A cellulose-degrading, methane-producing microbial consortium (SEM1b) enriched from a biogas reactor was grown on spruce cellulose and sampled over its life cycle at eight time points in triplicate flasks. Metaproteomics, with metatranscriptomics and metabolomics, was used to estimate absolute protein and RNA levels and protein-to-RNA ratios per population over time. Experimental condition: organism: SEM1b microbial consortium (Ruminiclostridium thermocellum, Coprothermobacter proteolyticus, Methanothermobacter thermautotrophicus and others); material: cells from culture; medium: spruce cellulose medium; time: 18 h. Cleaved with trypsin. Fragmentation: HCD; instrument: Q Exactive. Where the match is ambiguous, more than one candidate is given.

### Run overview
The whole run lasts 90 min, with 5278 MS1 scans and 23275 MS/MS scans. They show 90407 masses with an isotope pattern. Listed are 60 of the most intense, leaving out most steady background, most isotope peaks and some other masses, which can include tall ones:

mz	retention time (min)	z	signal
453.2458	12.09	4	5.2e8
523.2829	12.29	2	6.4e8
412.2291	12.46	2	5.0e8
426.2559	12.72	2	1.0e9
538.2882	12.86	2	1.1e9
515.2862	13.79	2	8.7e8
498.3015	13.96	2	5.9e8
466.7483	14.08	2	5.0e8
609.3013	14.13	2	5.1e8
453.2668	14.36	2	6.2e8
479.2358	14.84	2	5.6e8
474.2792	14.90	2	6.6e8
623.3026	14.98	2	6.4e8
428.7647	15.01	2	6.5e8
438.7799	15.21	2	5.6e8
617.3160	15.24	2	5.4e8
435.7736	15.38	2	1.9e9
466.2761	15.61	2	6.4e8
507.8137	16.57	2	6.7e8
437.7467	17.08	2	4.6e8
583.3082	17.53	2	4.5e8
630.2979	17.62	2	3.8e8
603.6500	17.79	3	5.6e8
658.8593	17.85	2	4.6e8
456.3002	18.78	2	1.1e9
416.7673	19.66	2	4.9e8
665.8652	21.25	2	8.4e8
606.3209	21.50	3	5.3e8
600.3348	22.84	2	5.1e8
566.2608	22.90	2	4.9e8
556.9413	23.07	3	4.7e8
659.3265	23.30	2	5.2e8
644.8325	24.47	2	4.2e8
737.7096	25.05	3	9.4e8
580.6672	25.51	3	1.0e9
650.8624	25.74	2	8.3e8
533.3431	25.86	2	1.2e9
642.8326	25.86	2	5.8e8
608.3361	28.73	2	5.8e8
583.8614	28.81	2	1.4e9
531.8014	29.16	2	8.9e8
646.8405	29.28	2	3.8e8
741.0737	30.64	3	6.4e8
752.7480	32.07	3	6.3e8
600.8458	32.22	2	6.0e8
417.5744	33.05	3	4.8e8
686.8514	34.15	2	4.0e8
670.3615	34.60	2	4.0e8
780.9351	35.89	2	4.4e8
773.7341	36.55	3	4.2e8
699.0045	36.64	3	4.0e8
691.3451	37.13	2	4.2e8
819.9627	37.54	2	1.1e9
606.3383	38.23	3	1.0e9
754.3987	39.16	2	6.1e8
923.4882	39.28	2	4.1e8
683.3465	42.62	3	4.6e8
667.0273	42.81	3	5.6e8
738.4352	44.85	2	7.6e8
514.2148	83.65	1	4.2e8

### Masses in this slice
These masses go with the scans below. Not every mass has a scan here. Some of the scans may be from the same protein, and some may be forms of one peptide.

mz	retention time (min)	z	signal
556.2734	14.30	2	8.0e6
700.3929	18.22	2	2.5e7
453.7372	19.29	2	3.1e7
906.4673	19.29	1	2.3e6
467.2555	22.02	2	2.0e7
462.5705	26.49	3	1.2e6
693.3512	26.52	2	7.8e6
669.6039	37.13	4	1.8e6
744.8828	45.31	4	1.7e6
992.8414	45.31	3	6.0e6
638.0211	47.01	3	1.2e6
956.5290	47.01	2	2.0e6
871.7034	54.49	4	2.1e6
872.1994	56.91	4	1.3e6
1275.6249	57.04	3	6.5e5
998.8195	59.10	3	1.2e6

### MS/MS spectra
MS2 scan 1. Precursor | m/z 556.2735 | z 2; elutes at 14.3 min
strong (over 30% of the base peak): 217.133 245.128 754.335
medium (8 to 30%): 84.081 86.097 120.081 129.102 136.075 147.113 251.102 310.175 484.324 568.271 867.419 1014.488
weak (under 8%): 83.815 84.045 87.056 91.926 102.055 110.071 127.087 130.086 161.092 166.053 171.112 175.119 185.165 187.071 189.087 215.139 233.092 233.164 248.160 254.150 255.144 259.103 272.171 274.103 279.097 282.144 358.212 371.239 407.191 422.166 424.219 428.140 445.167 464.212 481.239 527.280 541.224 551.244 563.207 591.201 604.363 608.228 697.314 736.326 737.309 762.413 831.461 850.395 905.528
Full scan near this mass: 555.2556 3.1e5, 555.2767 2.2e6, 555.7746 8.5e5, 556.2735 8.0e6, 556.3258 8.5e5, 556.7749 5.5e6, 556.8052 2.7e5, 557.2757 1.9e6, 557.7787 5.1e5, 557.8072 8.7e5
Shortlist:
#1 PFIGESGNYK, probability 99%
Protein: Phosphopentomutase (deoB, A3DD83, Acetivibrio thermocellus)
Annotation:
* 84.045 = imm(E-18)
* 84.081 = imm(K-17)
* 86.097 = imm(L/I)
* 87.056 = imm(N)
* 102.055 = imm(E)
* 120.081 = imm(F)
* 129.102 = y1-18
* 130.086 = y1-17
* 136.075 = imm(Y)
* 147.113 = y1
* 171.112 = int IG
* 187.071 = int GE
* 217.133 = a2
* 245.128 = b2
* 259.103 = int SGN
* 274.103 = int GES
* 310.175 = y2
* 358.212 = b3
* 407.191 = y3-17
* 422.166 = int SGNY
* 424.219 = y3
* 464.212 = y4-17
* 481.239 = y4
* 551.244 = y5-17
* 568.271 = y5
* 697.314 = y6
* 736.326 = y7-18
* 737.309 = y7-17
* 754.335 = y7
* 850.395 = y8-17
* 867.419 = y8
* 1014.488 = y9

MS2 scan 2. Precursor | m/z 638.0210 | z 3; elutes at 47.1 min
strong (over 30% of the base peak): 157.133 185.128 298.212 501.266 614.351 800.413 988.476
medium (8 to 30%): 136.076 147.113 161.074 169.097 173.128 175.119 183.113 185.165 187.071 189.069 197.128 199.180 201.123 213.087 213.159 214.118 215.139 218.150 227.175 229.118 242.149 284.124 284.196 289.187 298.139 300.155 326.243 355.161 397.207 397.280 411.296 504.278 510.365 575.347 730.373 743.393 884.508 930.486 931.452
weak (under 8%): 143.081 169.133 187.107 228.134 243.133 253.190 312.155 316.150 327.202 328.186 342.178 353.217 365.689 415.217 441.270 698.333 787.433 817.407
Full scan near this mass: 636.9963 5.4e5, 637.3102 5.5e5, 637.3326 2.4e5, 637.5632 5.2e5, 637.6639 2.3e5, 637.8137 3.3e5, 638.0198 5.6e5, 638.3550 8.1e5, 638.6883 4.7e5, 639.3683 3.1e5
Shortlist:
#1 AIIIVLDSVGMGELPDAAK, probability 99%
Protein: Phosphopentomutase (deoB, A3DD83, Acetivibrio thermocellus)
Annotation:
* 143.081 = int AA
* 147.113 = y1
* 157.133 = a2
* 161.074 = int GM-28
* 169.097 = int SV-18
* 185.128 = b2
* 185.165 = int IV-28
* 187.071 = int GE
* 187.107 = int SV
* 189.069 = int GM
* 199.180 = int II-28
* 201.123 = y2-17
* 213.087 = int PD
* 213.159 = int IV
* 215.139 = int EL-28
* 218.150 = y2
* 227.175 = int II
* 229.118 = int LD
* 243.133 = int EL
* 284.124 = int PDA
* 289.187 = y3
* 298.139 = int LDS-18
* 298.212 = b3
* 300.155 = int GEL
* 316.150 = int LDS
* 326.243 = int IIV
* 328.186 = int VLD
* 355.161 = int PDAA
* 397.207 = int GELP
* 411.296 = b4
* 415.217 = int VLDS
* 441.270 = int IVLD
* 501.266 = y5
* 510.365 = b5
* 614.351 = y6
* 743.393 = y7
* 800.413 = y8
* 931.452 = y9
* 988.476 = y10

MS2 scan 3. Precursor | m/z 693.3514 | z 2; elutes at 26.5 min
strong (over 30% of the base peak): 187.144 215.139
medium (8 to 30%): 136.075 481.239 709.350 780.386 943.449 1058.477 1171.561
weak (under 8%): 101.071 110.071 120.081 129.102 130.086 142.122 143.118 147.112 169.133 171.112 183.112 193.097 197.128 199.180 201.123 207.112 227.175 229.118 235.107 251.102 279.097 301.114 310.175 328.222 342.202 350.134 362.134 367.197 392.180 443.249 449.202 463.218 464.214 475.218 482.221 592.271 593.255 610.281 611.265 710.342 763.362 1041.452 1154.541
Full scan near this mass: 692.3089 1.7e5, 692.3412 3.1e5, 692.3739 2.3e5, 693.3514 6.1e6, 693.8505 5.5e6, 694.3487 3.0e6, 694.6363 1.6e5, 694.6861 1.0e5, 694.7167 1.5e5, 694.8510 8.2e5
Shortlist:
#1 TLLDYAVENGYK, probability 99%
Protein: Phosphopentomutase (deoB, A3DD83, Acetivibrio thermocellus)
Annotation:
* 129.102 = y1-18
* 130.086 = y1-17
* 136.075 = imm(Y)
* 143.118 = int AV-28
* 147.112 = y1
* 171.112 = int AV
* 187.144 = a2
* 197.128 = b2-18
* 199.180 = int LL-28
* 201.123 = int LD-28
* 207.112 = int YA-28
* 215.139 = b2
* 227.175 = int LL
* 229.118 = int LD
* 235.107 = int YA
* 251.102 = int DY-28
* 279.097 = int DY
* 301.114 = int ENG
* 310.175 = y2
* 328.222 = b3
* 342.202 = int LLD
* 350.134 = int DYA
* 367.197 = y3
* 392.180 = int LDY
* 443.249 = b4
* 449.202 = int DYAV
* 463.218 = int LDYA
* 464.214 = y4-17
* 481.239 = y4
* 592.271 = y5-18
* 593.255 = y5-17
* 610.281 = y5
* 709.350 = y6
* 763.362 = y7-17
* 780.386 = y7
* 943.449 = y8
* 1041.452 = y9-17
* 1058.477 = y9
* 1154.541 = y10-17
* 1171.561 = y10

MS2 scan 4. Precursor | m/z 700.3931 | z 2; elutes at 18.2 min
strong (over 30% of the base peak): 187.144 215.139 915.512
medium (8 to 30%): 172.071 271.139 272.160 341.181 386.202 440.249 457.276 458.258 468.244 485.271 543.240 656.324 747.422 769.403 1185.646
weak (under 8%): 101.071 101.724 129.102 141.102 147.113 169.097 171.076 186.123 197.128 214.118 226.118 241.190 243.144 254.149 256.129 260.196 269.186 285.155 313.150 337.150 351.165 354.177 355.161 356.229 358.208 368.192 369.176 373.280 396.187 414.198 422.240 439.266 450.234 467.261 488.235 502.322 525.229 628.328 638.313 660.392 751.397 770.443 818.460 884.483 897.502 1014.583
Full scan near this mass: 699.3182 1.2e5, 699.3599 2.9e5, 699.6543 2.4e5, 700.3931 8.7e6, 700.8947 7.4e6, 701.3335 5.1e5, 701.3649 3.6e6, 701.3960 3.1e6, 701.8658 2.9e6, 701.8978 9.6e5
Shortlist:
#1 TLGNVPASGTEIIK, probability 99%
Protein: Phosphopentomutase (deoB, A3DD83, Acetivibrio thermocellus)
Annotation:
* 129.102 = y1-18
* 141.102 = int PA-28
* 147.113 = y1
* 169.097 = int PA
* 172.071 = int GN
* 186.123 = int NV-28
* 187.144 = a2
* 197.128 = b2-18
* 214.118 = int NV
* 215.139 = b2
* 254.149 = b3-18
* 256.129 = int PAS
* 260.196 = y2
* 271.139 = int GNV
* 272.160 = b3
* 285.155 = int LGN
* 313.150 = int PASG
* 358.208 = a4
* 368.192 = b4-18
* 369.176 = b4-17
* 373.280 = y3
* 386.202 = b4
* 414.198 = int PASGT
* 457.276 = a5
* 458.258 = y9^2
* 467.261 = b5-18
* 468.244 = b5-17
* 485.271 = b5
* 502.322 = y4
* 543.240 = int PASGTE
* 660.392 = y6
* 747.422 = y7
* 818.460 = y8
* 897.502 = y9-18
* 915.512 = y9
* 1014.583 = y10
* 1185.646 = y12

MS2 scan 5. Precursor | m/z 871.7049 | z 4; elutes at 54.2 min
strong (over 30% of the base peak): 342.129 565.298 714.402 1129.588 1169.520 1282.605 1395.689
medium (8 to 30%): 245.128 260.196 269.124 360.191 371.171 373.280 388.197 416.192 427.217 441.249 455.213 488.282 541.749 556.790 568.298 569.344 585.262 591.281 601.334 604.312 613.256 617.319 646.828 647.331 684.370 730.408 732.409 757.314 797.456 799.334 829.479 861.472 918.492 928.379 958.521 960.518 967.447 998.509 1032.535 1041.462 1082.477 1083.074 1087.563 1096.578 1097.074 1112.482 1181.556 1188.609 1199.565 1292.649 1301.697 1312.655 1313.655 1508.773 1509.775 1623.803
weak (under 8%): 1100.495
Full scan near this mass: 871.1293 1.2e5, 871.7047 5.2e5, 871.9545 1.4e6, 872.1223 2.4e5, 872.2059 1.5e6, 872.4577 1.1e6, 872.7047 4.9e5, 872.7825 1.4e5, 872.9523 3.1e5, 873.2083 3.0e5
Shortlist:
#1 DTTTGHWEIAGLILDKPFPVYPNGFPEDIIK, probability 99%
Protein: Phosphopentomutase (deoB, A3DD83, Acetivibrio thermocellus)
Annotation:
* 245.128 = int PF
* 260.196 = y2
* 269.124 = int PNG
* 342.129 = int PED
* 360.191 = int PVY
* 373.280 = y3
* 416.192 = int PNGF
* 441.249 = int PFPV
* 455.213 = int PEDI
* 565.298 = y10^2
* 568.298 = int PEDII
* 585.262 = b11^2
* 604.312 = int PFPVY
* 613.256 = b6
* 646.828 = y11^2
* 647.331 = y11^2 isotope
* 714.402 = y6
* 799.334 = b7
* 861.472 = y7
* 918.492 = y8
* 928.379 = b8
* 998.509 = b18^2
* 1032.535 = y9
* 1041.462 = b9
* 1087.563 = b20-18^2
* 1096.578 = b20^2
* 1097.074 = b20^2 isotope
* 1129.588 = y10
* 1169.520 = b11
* 1282.605 = b12
* 1292.649 = y11
* 1395.689 = b13
* 1508.773 = b14
* 1509.775 = b14 isotope
* 1623.803 = b15
Likely co-fragmented peptide: VVHGGEEFTGSVLITEEVIEALER/3 at m/z 871.79, with y4 488.282, y6 730.408, y7 829.479, y8 958.521, b11 1100.495, y10 1188.609, b12 1199.565, y11 1301.697, b13 1312.655

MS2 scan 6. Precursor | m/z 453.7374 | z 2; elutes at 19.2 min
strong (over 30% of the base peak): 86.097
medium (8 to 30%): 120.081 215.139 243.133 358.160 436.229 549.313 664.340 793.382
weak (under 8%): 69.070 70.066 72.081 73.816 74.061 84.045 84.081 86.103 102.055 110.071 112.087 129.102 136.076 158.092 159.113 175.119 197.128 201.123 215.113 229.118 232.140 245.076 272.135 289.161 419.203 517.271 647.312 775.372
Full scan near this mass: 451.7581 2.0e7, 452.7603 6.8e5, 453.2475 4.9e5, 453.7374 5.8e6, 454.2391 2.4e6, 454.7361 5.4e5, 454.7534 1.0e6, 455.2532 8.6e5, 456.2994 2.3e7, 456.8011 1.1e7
Shortlist:
#1 IEDIFGGR, probability 99%
Protein: Phosphopentomutase (deoB, A3DD83, Acetivibrio thermocellus)
Annotation:
* 84.045 = imm(E-18)
* 86.097 = imm(L/I)
* 102.055 = imm(E)
* 112.087 = imm(R-17)
* 120.081 = imm(F)
* 158.092 = y1-17
* 175.119 = y1
* 201.123 = int DI-28
* 215.113 = y2-17
* 215.139 = a2
* 229.118 = int DI
* 232.140 = y2
* 243.133 = b2
* 245.076 = int ED
* 272.135 = y3-17
* 289.161 = y3
* 358.160 = b3
* 419.203 = y4-17
* 436.229 = y4
* 549.313 = y5
* 647.312 = y6-17
* 664.340 = y6
* 775.372 = y7-18
* 793.382 = y7

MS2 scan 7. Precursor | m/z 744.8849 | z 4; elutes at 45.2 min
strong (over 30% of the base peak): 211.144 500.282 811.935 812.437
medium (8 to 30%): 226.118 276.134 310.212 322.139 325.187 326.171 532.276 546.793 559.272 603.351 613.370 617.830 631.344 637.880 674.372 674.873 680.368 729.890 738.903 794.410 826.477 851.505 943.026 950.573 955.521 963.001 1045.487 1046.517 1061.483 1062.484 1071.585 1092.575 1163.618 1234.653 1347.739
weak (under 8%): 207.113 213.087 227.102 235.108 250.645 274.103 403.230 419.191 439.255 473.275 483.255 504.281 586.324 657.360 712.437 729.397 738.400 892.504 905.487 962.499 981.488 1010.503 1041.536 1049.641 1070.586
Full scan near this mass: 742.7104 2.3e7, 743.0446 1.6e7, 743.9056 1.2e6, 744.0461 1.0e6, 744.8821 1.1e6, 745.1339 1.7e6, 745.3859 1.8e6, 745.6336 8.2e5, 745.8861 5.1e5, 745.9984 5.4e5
Shortlist:
#1 TGYPIVYTSADSVFQIAAHENVIPVER, probability 99%
Protein: Phosphopentomutase (deoB, A3DD83, Acetivibrio thermocellus)
Annotation:
* 211.144 = int PI
* 250.645 = y4^2
* 274.103 = int SAD
* 276.134 = int FQ
* 310.212 = int PIV
* 322.139 = b3
* 326.171 = int PVE
* 403.230 = y3
* 419.191 = b4
* 439.255 = int IPVE
* 473.275 = int YPIV
* 483.255 = y4-17
* 500.282 = y4
* 504.281 = a5
* 532.276 = b5
* 546.793 = y9^2
* 603.351 = a6
* 613.370 = y5
* 617.830 = y11^2
* 631.344 = b6
* 674.372 = y12^2
* 674.873 = y12^2 isotope
* 712.437 = y6
* 729.397 = y13-18^2
* 729.890 = y13-17^2
* 738.400 = y13^2
* 738.903 = y13^2 isotope
* 794.410 = b7
* 811.935 = y14^2
* 812.437 = y14^2 isotope
* 826.477 = y7
* 955.521 = y8
* 962.499 = y17^2
* 963.001 = y17^2 isotope
* 1041.536 = y19^2
* 1092.575 = y9
* 1163.618 = y10
* 1234.653 = y11
* 1347.739 = y12

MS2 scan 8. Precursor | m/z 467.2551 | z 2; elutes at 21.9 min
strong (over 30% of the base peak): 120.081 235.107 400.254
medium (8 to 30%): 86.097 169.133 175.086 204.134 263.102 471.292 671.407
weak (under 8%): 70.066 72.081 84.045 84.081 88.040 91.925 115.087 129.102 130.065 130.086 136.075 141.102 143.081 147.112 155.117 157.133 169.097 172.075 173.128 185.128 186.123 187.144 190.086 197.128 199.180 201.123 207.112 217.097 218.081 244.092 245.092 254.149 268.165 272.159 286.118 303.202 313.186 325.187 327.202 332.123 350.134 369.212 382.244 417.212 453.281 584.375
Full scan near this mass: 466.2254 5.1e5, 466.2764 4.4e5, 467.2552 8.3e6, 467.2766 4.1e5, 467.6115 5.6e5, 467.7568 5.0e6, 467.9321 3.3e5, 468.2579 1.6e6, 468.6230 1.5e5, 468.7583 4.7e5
Shortlist:
#1 DFSLAPVGK, probability 99%
Protein: Phosphopentomutase (deoB, A3DD83, Acetivibrio thermocellus)
Annotation:
* 70.066 = imm(P)
* 72.081 = imm(V)
* 84.081 = imm(K-17)
* 86.097 = imm(L/I)
* 88.040 = a1
* 120.081 = imm(F)
* 129.102 = y1-18
* 130.086 = y1-17
* 141.102 = int AP-28
* 147.112 = y1
* 157.133 = int LA-28
* 169.097 = int AP
* 169.133 = int PV-28
* 173.128 = int SL-28
* 185.128 = int LA
* 186.123 = y2-18
* 197.128 = int PV
* 201.123 = int SL
* 204.134 = y2
* 235.107 = a2
* 245.092 = b2-18
* 254.149 = int PVG
* 263.102 = b2
* 268.165 = int APV
* 272.159 = int SLA
* 303.202 = y3
* 325.187 = int APVG
* 327.202 = y7-18^2
* 332.123 = b3-18
* 350.134 = b3
* 369.212 = int SLAP
* 382.244 = y4-18
* 400.254 = y4
* 471.292 = y5
* 584.375 = y6
* 671.407 = y7

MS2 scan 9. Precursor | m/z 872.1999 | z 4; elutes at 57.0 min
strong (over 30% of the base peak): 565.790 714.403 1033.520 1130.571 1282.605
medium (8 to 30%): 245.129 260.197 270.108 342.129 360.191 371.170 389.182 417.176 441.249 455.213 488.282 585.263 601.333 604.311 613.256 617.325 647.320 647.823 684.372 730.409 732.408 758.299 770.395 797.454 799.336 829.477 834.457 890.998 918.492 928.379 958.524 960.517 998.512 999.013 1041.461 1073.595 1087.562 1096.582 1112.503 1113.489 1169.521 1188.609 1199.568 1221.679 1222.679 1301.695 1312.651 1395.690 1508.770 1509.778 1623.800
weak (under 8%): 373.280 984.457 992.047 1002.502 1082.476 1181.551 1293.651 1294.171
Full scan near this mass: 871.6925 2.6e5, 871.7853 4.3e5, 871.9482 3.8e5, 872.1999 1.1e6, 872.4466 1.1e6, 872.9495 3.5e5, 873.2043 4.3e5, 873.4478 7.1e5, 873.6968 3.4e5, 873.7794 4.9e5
Shortlist:
#1 DTTTGHWEIAGLILDKPFPVYPN[Deamidated]GFPEDIIK selected as M+1, probability 90%
Protein: Phosphopentomutase (deoB, A3DD83, Acetivibrio thermocellus)
Annotation:
* 245.129 = int PF
* 260.197 = y2
* 270.108 = int PN[Deamidated]G
* 342.129 = int PED
* 360.191 = int PVY
* 373.280 = y3
* 417.176 = int PN[Deamidated]GF
* 441.249 = int PFPV
* 455.213 = int PEDI
* 565.790 = y10^2
* 585.263 = b11^2
* 604.311 = int PFPVY
* 613.256 = b6
* 647.320 = y11^2
* 647.823 = y11^2 isotope
* 714.403 = y6
* 799.336 = b7
* 918.492 = y8
* 928.379 = b8
* 998.512 = b18^2
* 999.013 = b18^2 isotope
* 1033.520 = y9
* 1041.461 = b9
* 1087.562 = b20-18^2
* 1096.582 = b20^2
* 1112.503 = b10
* 1130.571 = y10
* 1169.521 = b11
* 1282.605 = b12
* 1312.651 = b24^2
* 1395.690 = b13
* 1508.770 = b14
* 1509.778 = b14 isotope
* 1623.800 = b15

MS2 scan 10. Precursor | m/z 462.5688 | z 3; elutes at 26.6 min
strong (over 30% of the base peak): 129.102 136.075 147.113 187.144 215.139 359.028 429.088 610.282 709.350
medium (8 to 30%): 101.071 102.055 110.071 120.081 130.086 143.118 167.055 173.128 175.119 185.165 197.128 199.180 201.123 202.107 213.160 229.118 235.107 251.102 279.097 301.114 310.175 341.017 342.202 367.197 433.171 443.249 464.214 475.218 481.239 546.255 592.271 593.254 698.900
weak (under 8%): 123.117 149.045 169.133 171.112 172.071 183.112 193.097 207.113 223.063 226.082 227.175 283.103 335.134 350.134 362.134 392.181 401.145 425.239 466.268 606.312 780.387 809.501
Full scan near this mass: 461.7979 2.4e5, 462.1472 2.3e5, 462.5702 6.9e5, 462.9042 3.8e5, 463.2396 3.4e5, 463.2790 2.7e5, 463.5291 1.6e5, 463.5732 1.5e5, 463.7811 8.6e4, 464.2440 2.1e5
Same neutral mass as scan 3, in a different charge state and at about the same time. Recurring here: that scan's b4, y1, y2, y3, y4, y5, y6 and y7.
Shortlist:
#1 TLLDYAVENGYK, probability 99%
Protein: Phosphopentomutase (deoB, A3DD83, Acetivibrio thermocellus)
Annotation:
* 102.055 = imm(E)
* 129.102 = y1-18
* 130.086 = y1-17
* 136.075 = imm(Y)
* 143.118 = int AV-28
* 147.113 = y1
* 171.112 = int AV
* 172.071 = int NG
* 187.144 = a2
* 197.128 = b2-18
* 199.180 = int LL-28
* 201.123 = int LD-28
* 207.113 = int YA-28
* 215.139 = b2
* 227.175 = int LL
* 229.118 = int LD
* 235.107 = int YA
* 251.102 = int DY-28
* 279.097 = int DY
* 283.103 = int ENG-18
* 301.114 = int ENG
* 310.175 = y2
* 335.134 = int NGY
* 342.202 = int LLD
* 350.134 = int DYA
* 367.197 = y3
* 392.181 = int LDY
* 425.239 = b4-18
* 443.249 = b4
* 464.214 = y4-17
* 481.239 = y4
* 592.271 = y5-18
* 593.254 = y5-17
* 606.312 = b5
* 610.282 = y5
* 709.350 = y6
* 780.387 = y7

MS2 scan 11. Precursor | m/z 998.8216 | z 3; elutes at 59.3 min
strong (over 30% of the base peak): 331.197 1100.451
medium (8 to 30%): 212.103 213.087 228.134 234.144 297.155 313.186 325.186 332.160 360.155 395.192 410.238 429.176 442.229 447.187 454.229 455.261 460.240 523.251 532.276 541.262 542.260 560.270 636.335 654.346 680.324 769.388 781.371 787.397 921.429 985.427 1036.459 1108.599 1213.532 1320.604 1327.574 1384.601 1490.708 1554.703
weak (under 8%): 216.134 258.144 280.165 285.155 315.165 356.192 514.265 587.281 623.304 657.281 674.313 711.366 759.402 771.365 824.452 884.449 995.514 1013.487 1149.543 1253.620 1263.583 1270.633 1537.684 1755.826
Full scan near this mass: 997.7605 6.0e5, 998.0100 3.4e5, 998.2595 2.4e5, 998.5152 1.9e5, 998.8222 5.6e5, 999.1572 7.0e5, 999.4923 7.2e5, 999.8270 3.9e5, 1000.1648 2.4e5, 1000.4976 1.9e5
Shortlist:
#1 NLPDFSLPNLESLGLGNIDGM[Oxidation]TGYEPSK, probability 99%
Protein: Phosphopentomutase (deoB, A3DD83, Acetivibrio thermocellus)
Annotation:
* 212.103 = int PN
* 213.087 = int PD
* 216.134 = y2-18
* 228.134 = b2
* 234.144 = y2
* 258.144 = int SLG
* 285.155 = int LGN
* 313.186 = y3-18
* 325.186 = b3
* 331.197 = y3
* 360.155 = int PDF
* 442.229 = y4-18
* 447.187 = int PDFS
* 454.229 = int PNLE
* 460.240 = y4
* 541.262 = int PNLES
* 560.270 = int PDFSL
* 587.281 = b5
* 623.304 = y5
* 654.346 = int PNLESL
* 657.281 = b6-17
* 674.313 = b6
* 680.324 = y6
* 759.402 = a7
* 769.388 = b7-18
* 781.371 = y7
* 787.397 = b7
* 884.449 = b8
* 921.429 = y9-64
* 985.427 = y9
* 1036.459 = y10-64
* 1100.451 = y10
* 1149.543 = y11-64
* 1213.532 = y11
* 1263.583 = y12-64
* 1320.604 = y13-64
* 1327.574 = y12
* 1384.601 = y13
* 1490.708 = y15-64
* 1537.684 = y15-17
* 1554.703 = y15

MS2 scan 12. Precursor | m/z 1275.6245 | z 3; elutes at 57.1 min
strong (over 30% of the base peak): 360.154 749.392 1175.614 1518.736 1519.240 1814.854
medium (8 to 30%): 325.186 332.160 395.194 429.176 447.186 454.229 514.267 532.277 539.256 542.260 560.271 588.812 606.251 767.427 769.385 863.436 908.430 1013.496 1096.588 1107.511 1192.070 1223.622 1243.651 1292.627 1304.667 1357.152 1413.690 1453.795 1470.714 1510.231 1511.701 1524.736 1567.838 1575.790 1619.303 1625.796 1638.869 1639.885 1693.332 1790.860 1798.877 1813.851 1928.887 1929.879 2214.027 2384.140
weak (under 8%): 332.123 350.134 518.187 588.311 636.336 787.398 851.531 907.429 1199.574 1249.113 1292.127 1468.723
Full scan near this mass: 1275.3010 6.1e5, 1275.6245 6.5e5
Shortlist:
#1 NLPDFSLPNLESLGLGN[Deamidated]IDGMTGYEPSKNPLGSYGR selected as M+1, probability 90%
Protein: Phosphopentomutase (deoB, A3DD83, Acetivibrio thermocellus)
Annotation:
* 325.186 = b3
* 332.123 = int DFS-18
* 350.134 = int DFS
* 360.154 = int PDF
* 447.186 = int PDFS
* 454.229 = int PNLE
* 539.256 = y5
* 560.271 = int PDFSL
* 588.311 = y11^2
* 588.812 = y11^2 isotope
* 749.392 = y7
* 769.385 = b7-18
* 787.398 = b7
* 863.436 = y8
* 907.429 = y17^2
* 1107.511 = y21^2
* 1175.614 = y11
* 1249.113 = y24^2
* 1292.627 = y25^2
* 1304.667 = y12
* 1357.152 = y26^2
* 1413.690 = y27^2
* 1470.714 = y28^2
* 1510.231 = y29-18^2
* 1519.240 = y29^2
* 1524.736 = y14
* 1575.790 = y30^2
* 1619.303 = y31^2
* 1625.796 = y15
* 1798.877 = y34^2
* 1813.851 = y17
* 1814.854 = y17 isotope
* 1928.887 = y18
* 1929.879 = y18 isotope
* 2214.027 = y21
* 2384.140 = y23

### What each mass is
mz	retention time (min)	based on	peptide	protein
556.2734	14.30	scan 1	PFIGESGNYK	deoB
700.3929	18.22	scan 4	TLGNVPASGTEIIK	deoB
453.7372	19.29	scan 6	IEDIFGGR	deoB
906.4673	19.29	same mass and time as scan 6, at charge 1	IEDIFGGR	deoB
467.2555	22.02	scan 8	DFSLAPVGK	deoB
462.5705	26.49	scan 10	TLLDYAVENGYK	deoB
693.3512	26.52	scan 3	TLLDYAVENGYK	deoB
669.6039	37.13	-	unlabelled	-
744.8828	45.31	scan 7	TGYPIVYTSADSVFQIAAHENVIPVER	deoB
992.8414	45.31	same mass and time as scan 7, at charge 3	TGYPIVYTSADSVFQIAAHENVIPVER	deoB
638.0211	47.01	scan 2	AIIIVLDSVGMGELPDAAK	deoB
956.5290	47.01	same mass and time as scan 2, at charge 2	AIIIVLDSVGMGELPDAAK	deoB
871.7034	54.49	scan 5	DTTTGHWEIAGLILDKPFPVYPNGFPEDIIK	deoB
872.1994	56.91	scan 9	DTTTGHWEIAGLILDKPFPVYPN[Deamidated]GFPEDIIK selected as M+1	deoB
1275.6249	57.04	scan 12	NLPDFSLPNLESLGLGN[Deamidated]IDGMTGYEPSKNPLGSYGR selected as M+1	deoB
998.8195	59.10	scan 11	NLPDFSLPNLESLGLGNIDGM[Oxidation]TGYEPSK	deoB

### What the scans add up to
- Scans 1, 2, 3, 4, 5, 6, 7, 8, 9, 10, 11 and 12: 10 peptides of Phosphopentomutase (deoB, A3DD83, Acetivibrio thermocellus). These scans cover residues 4-22, 37-72, 81-111, 121-134, 143-169, 194-203, 210-230 and 237-244 of its 388 residues.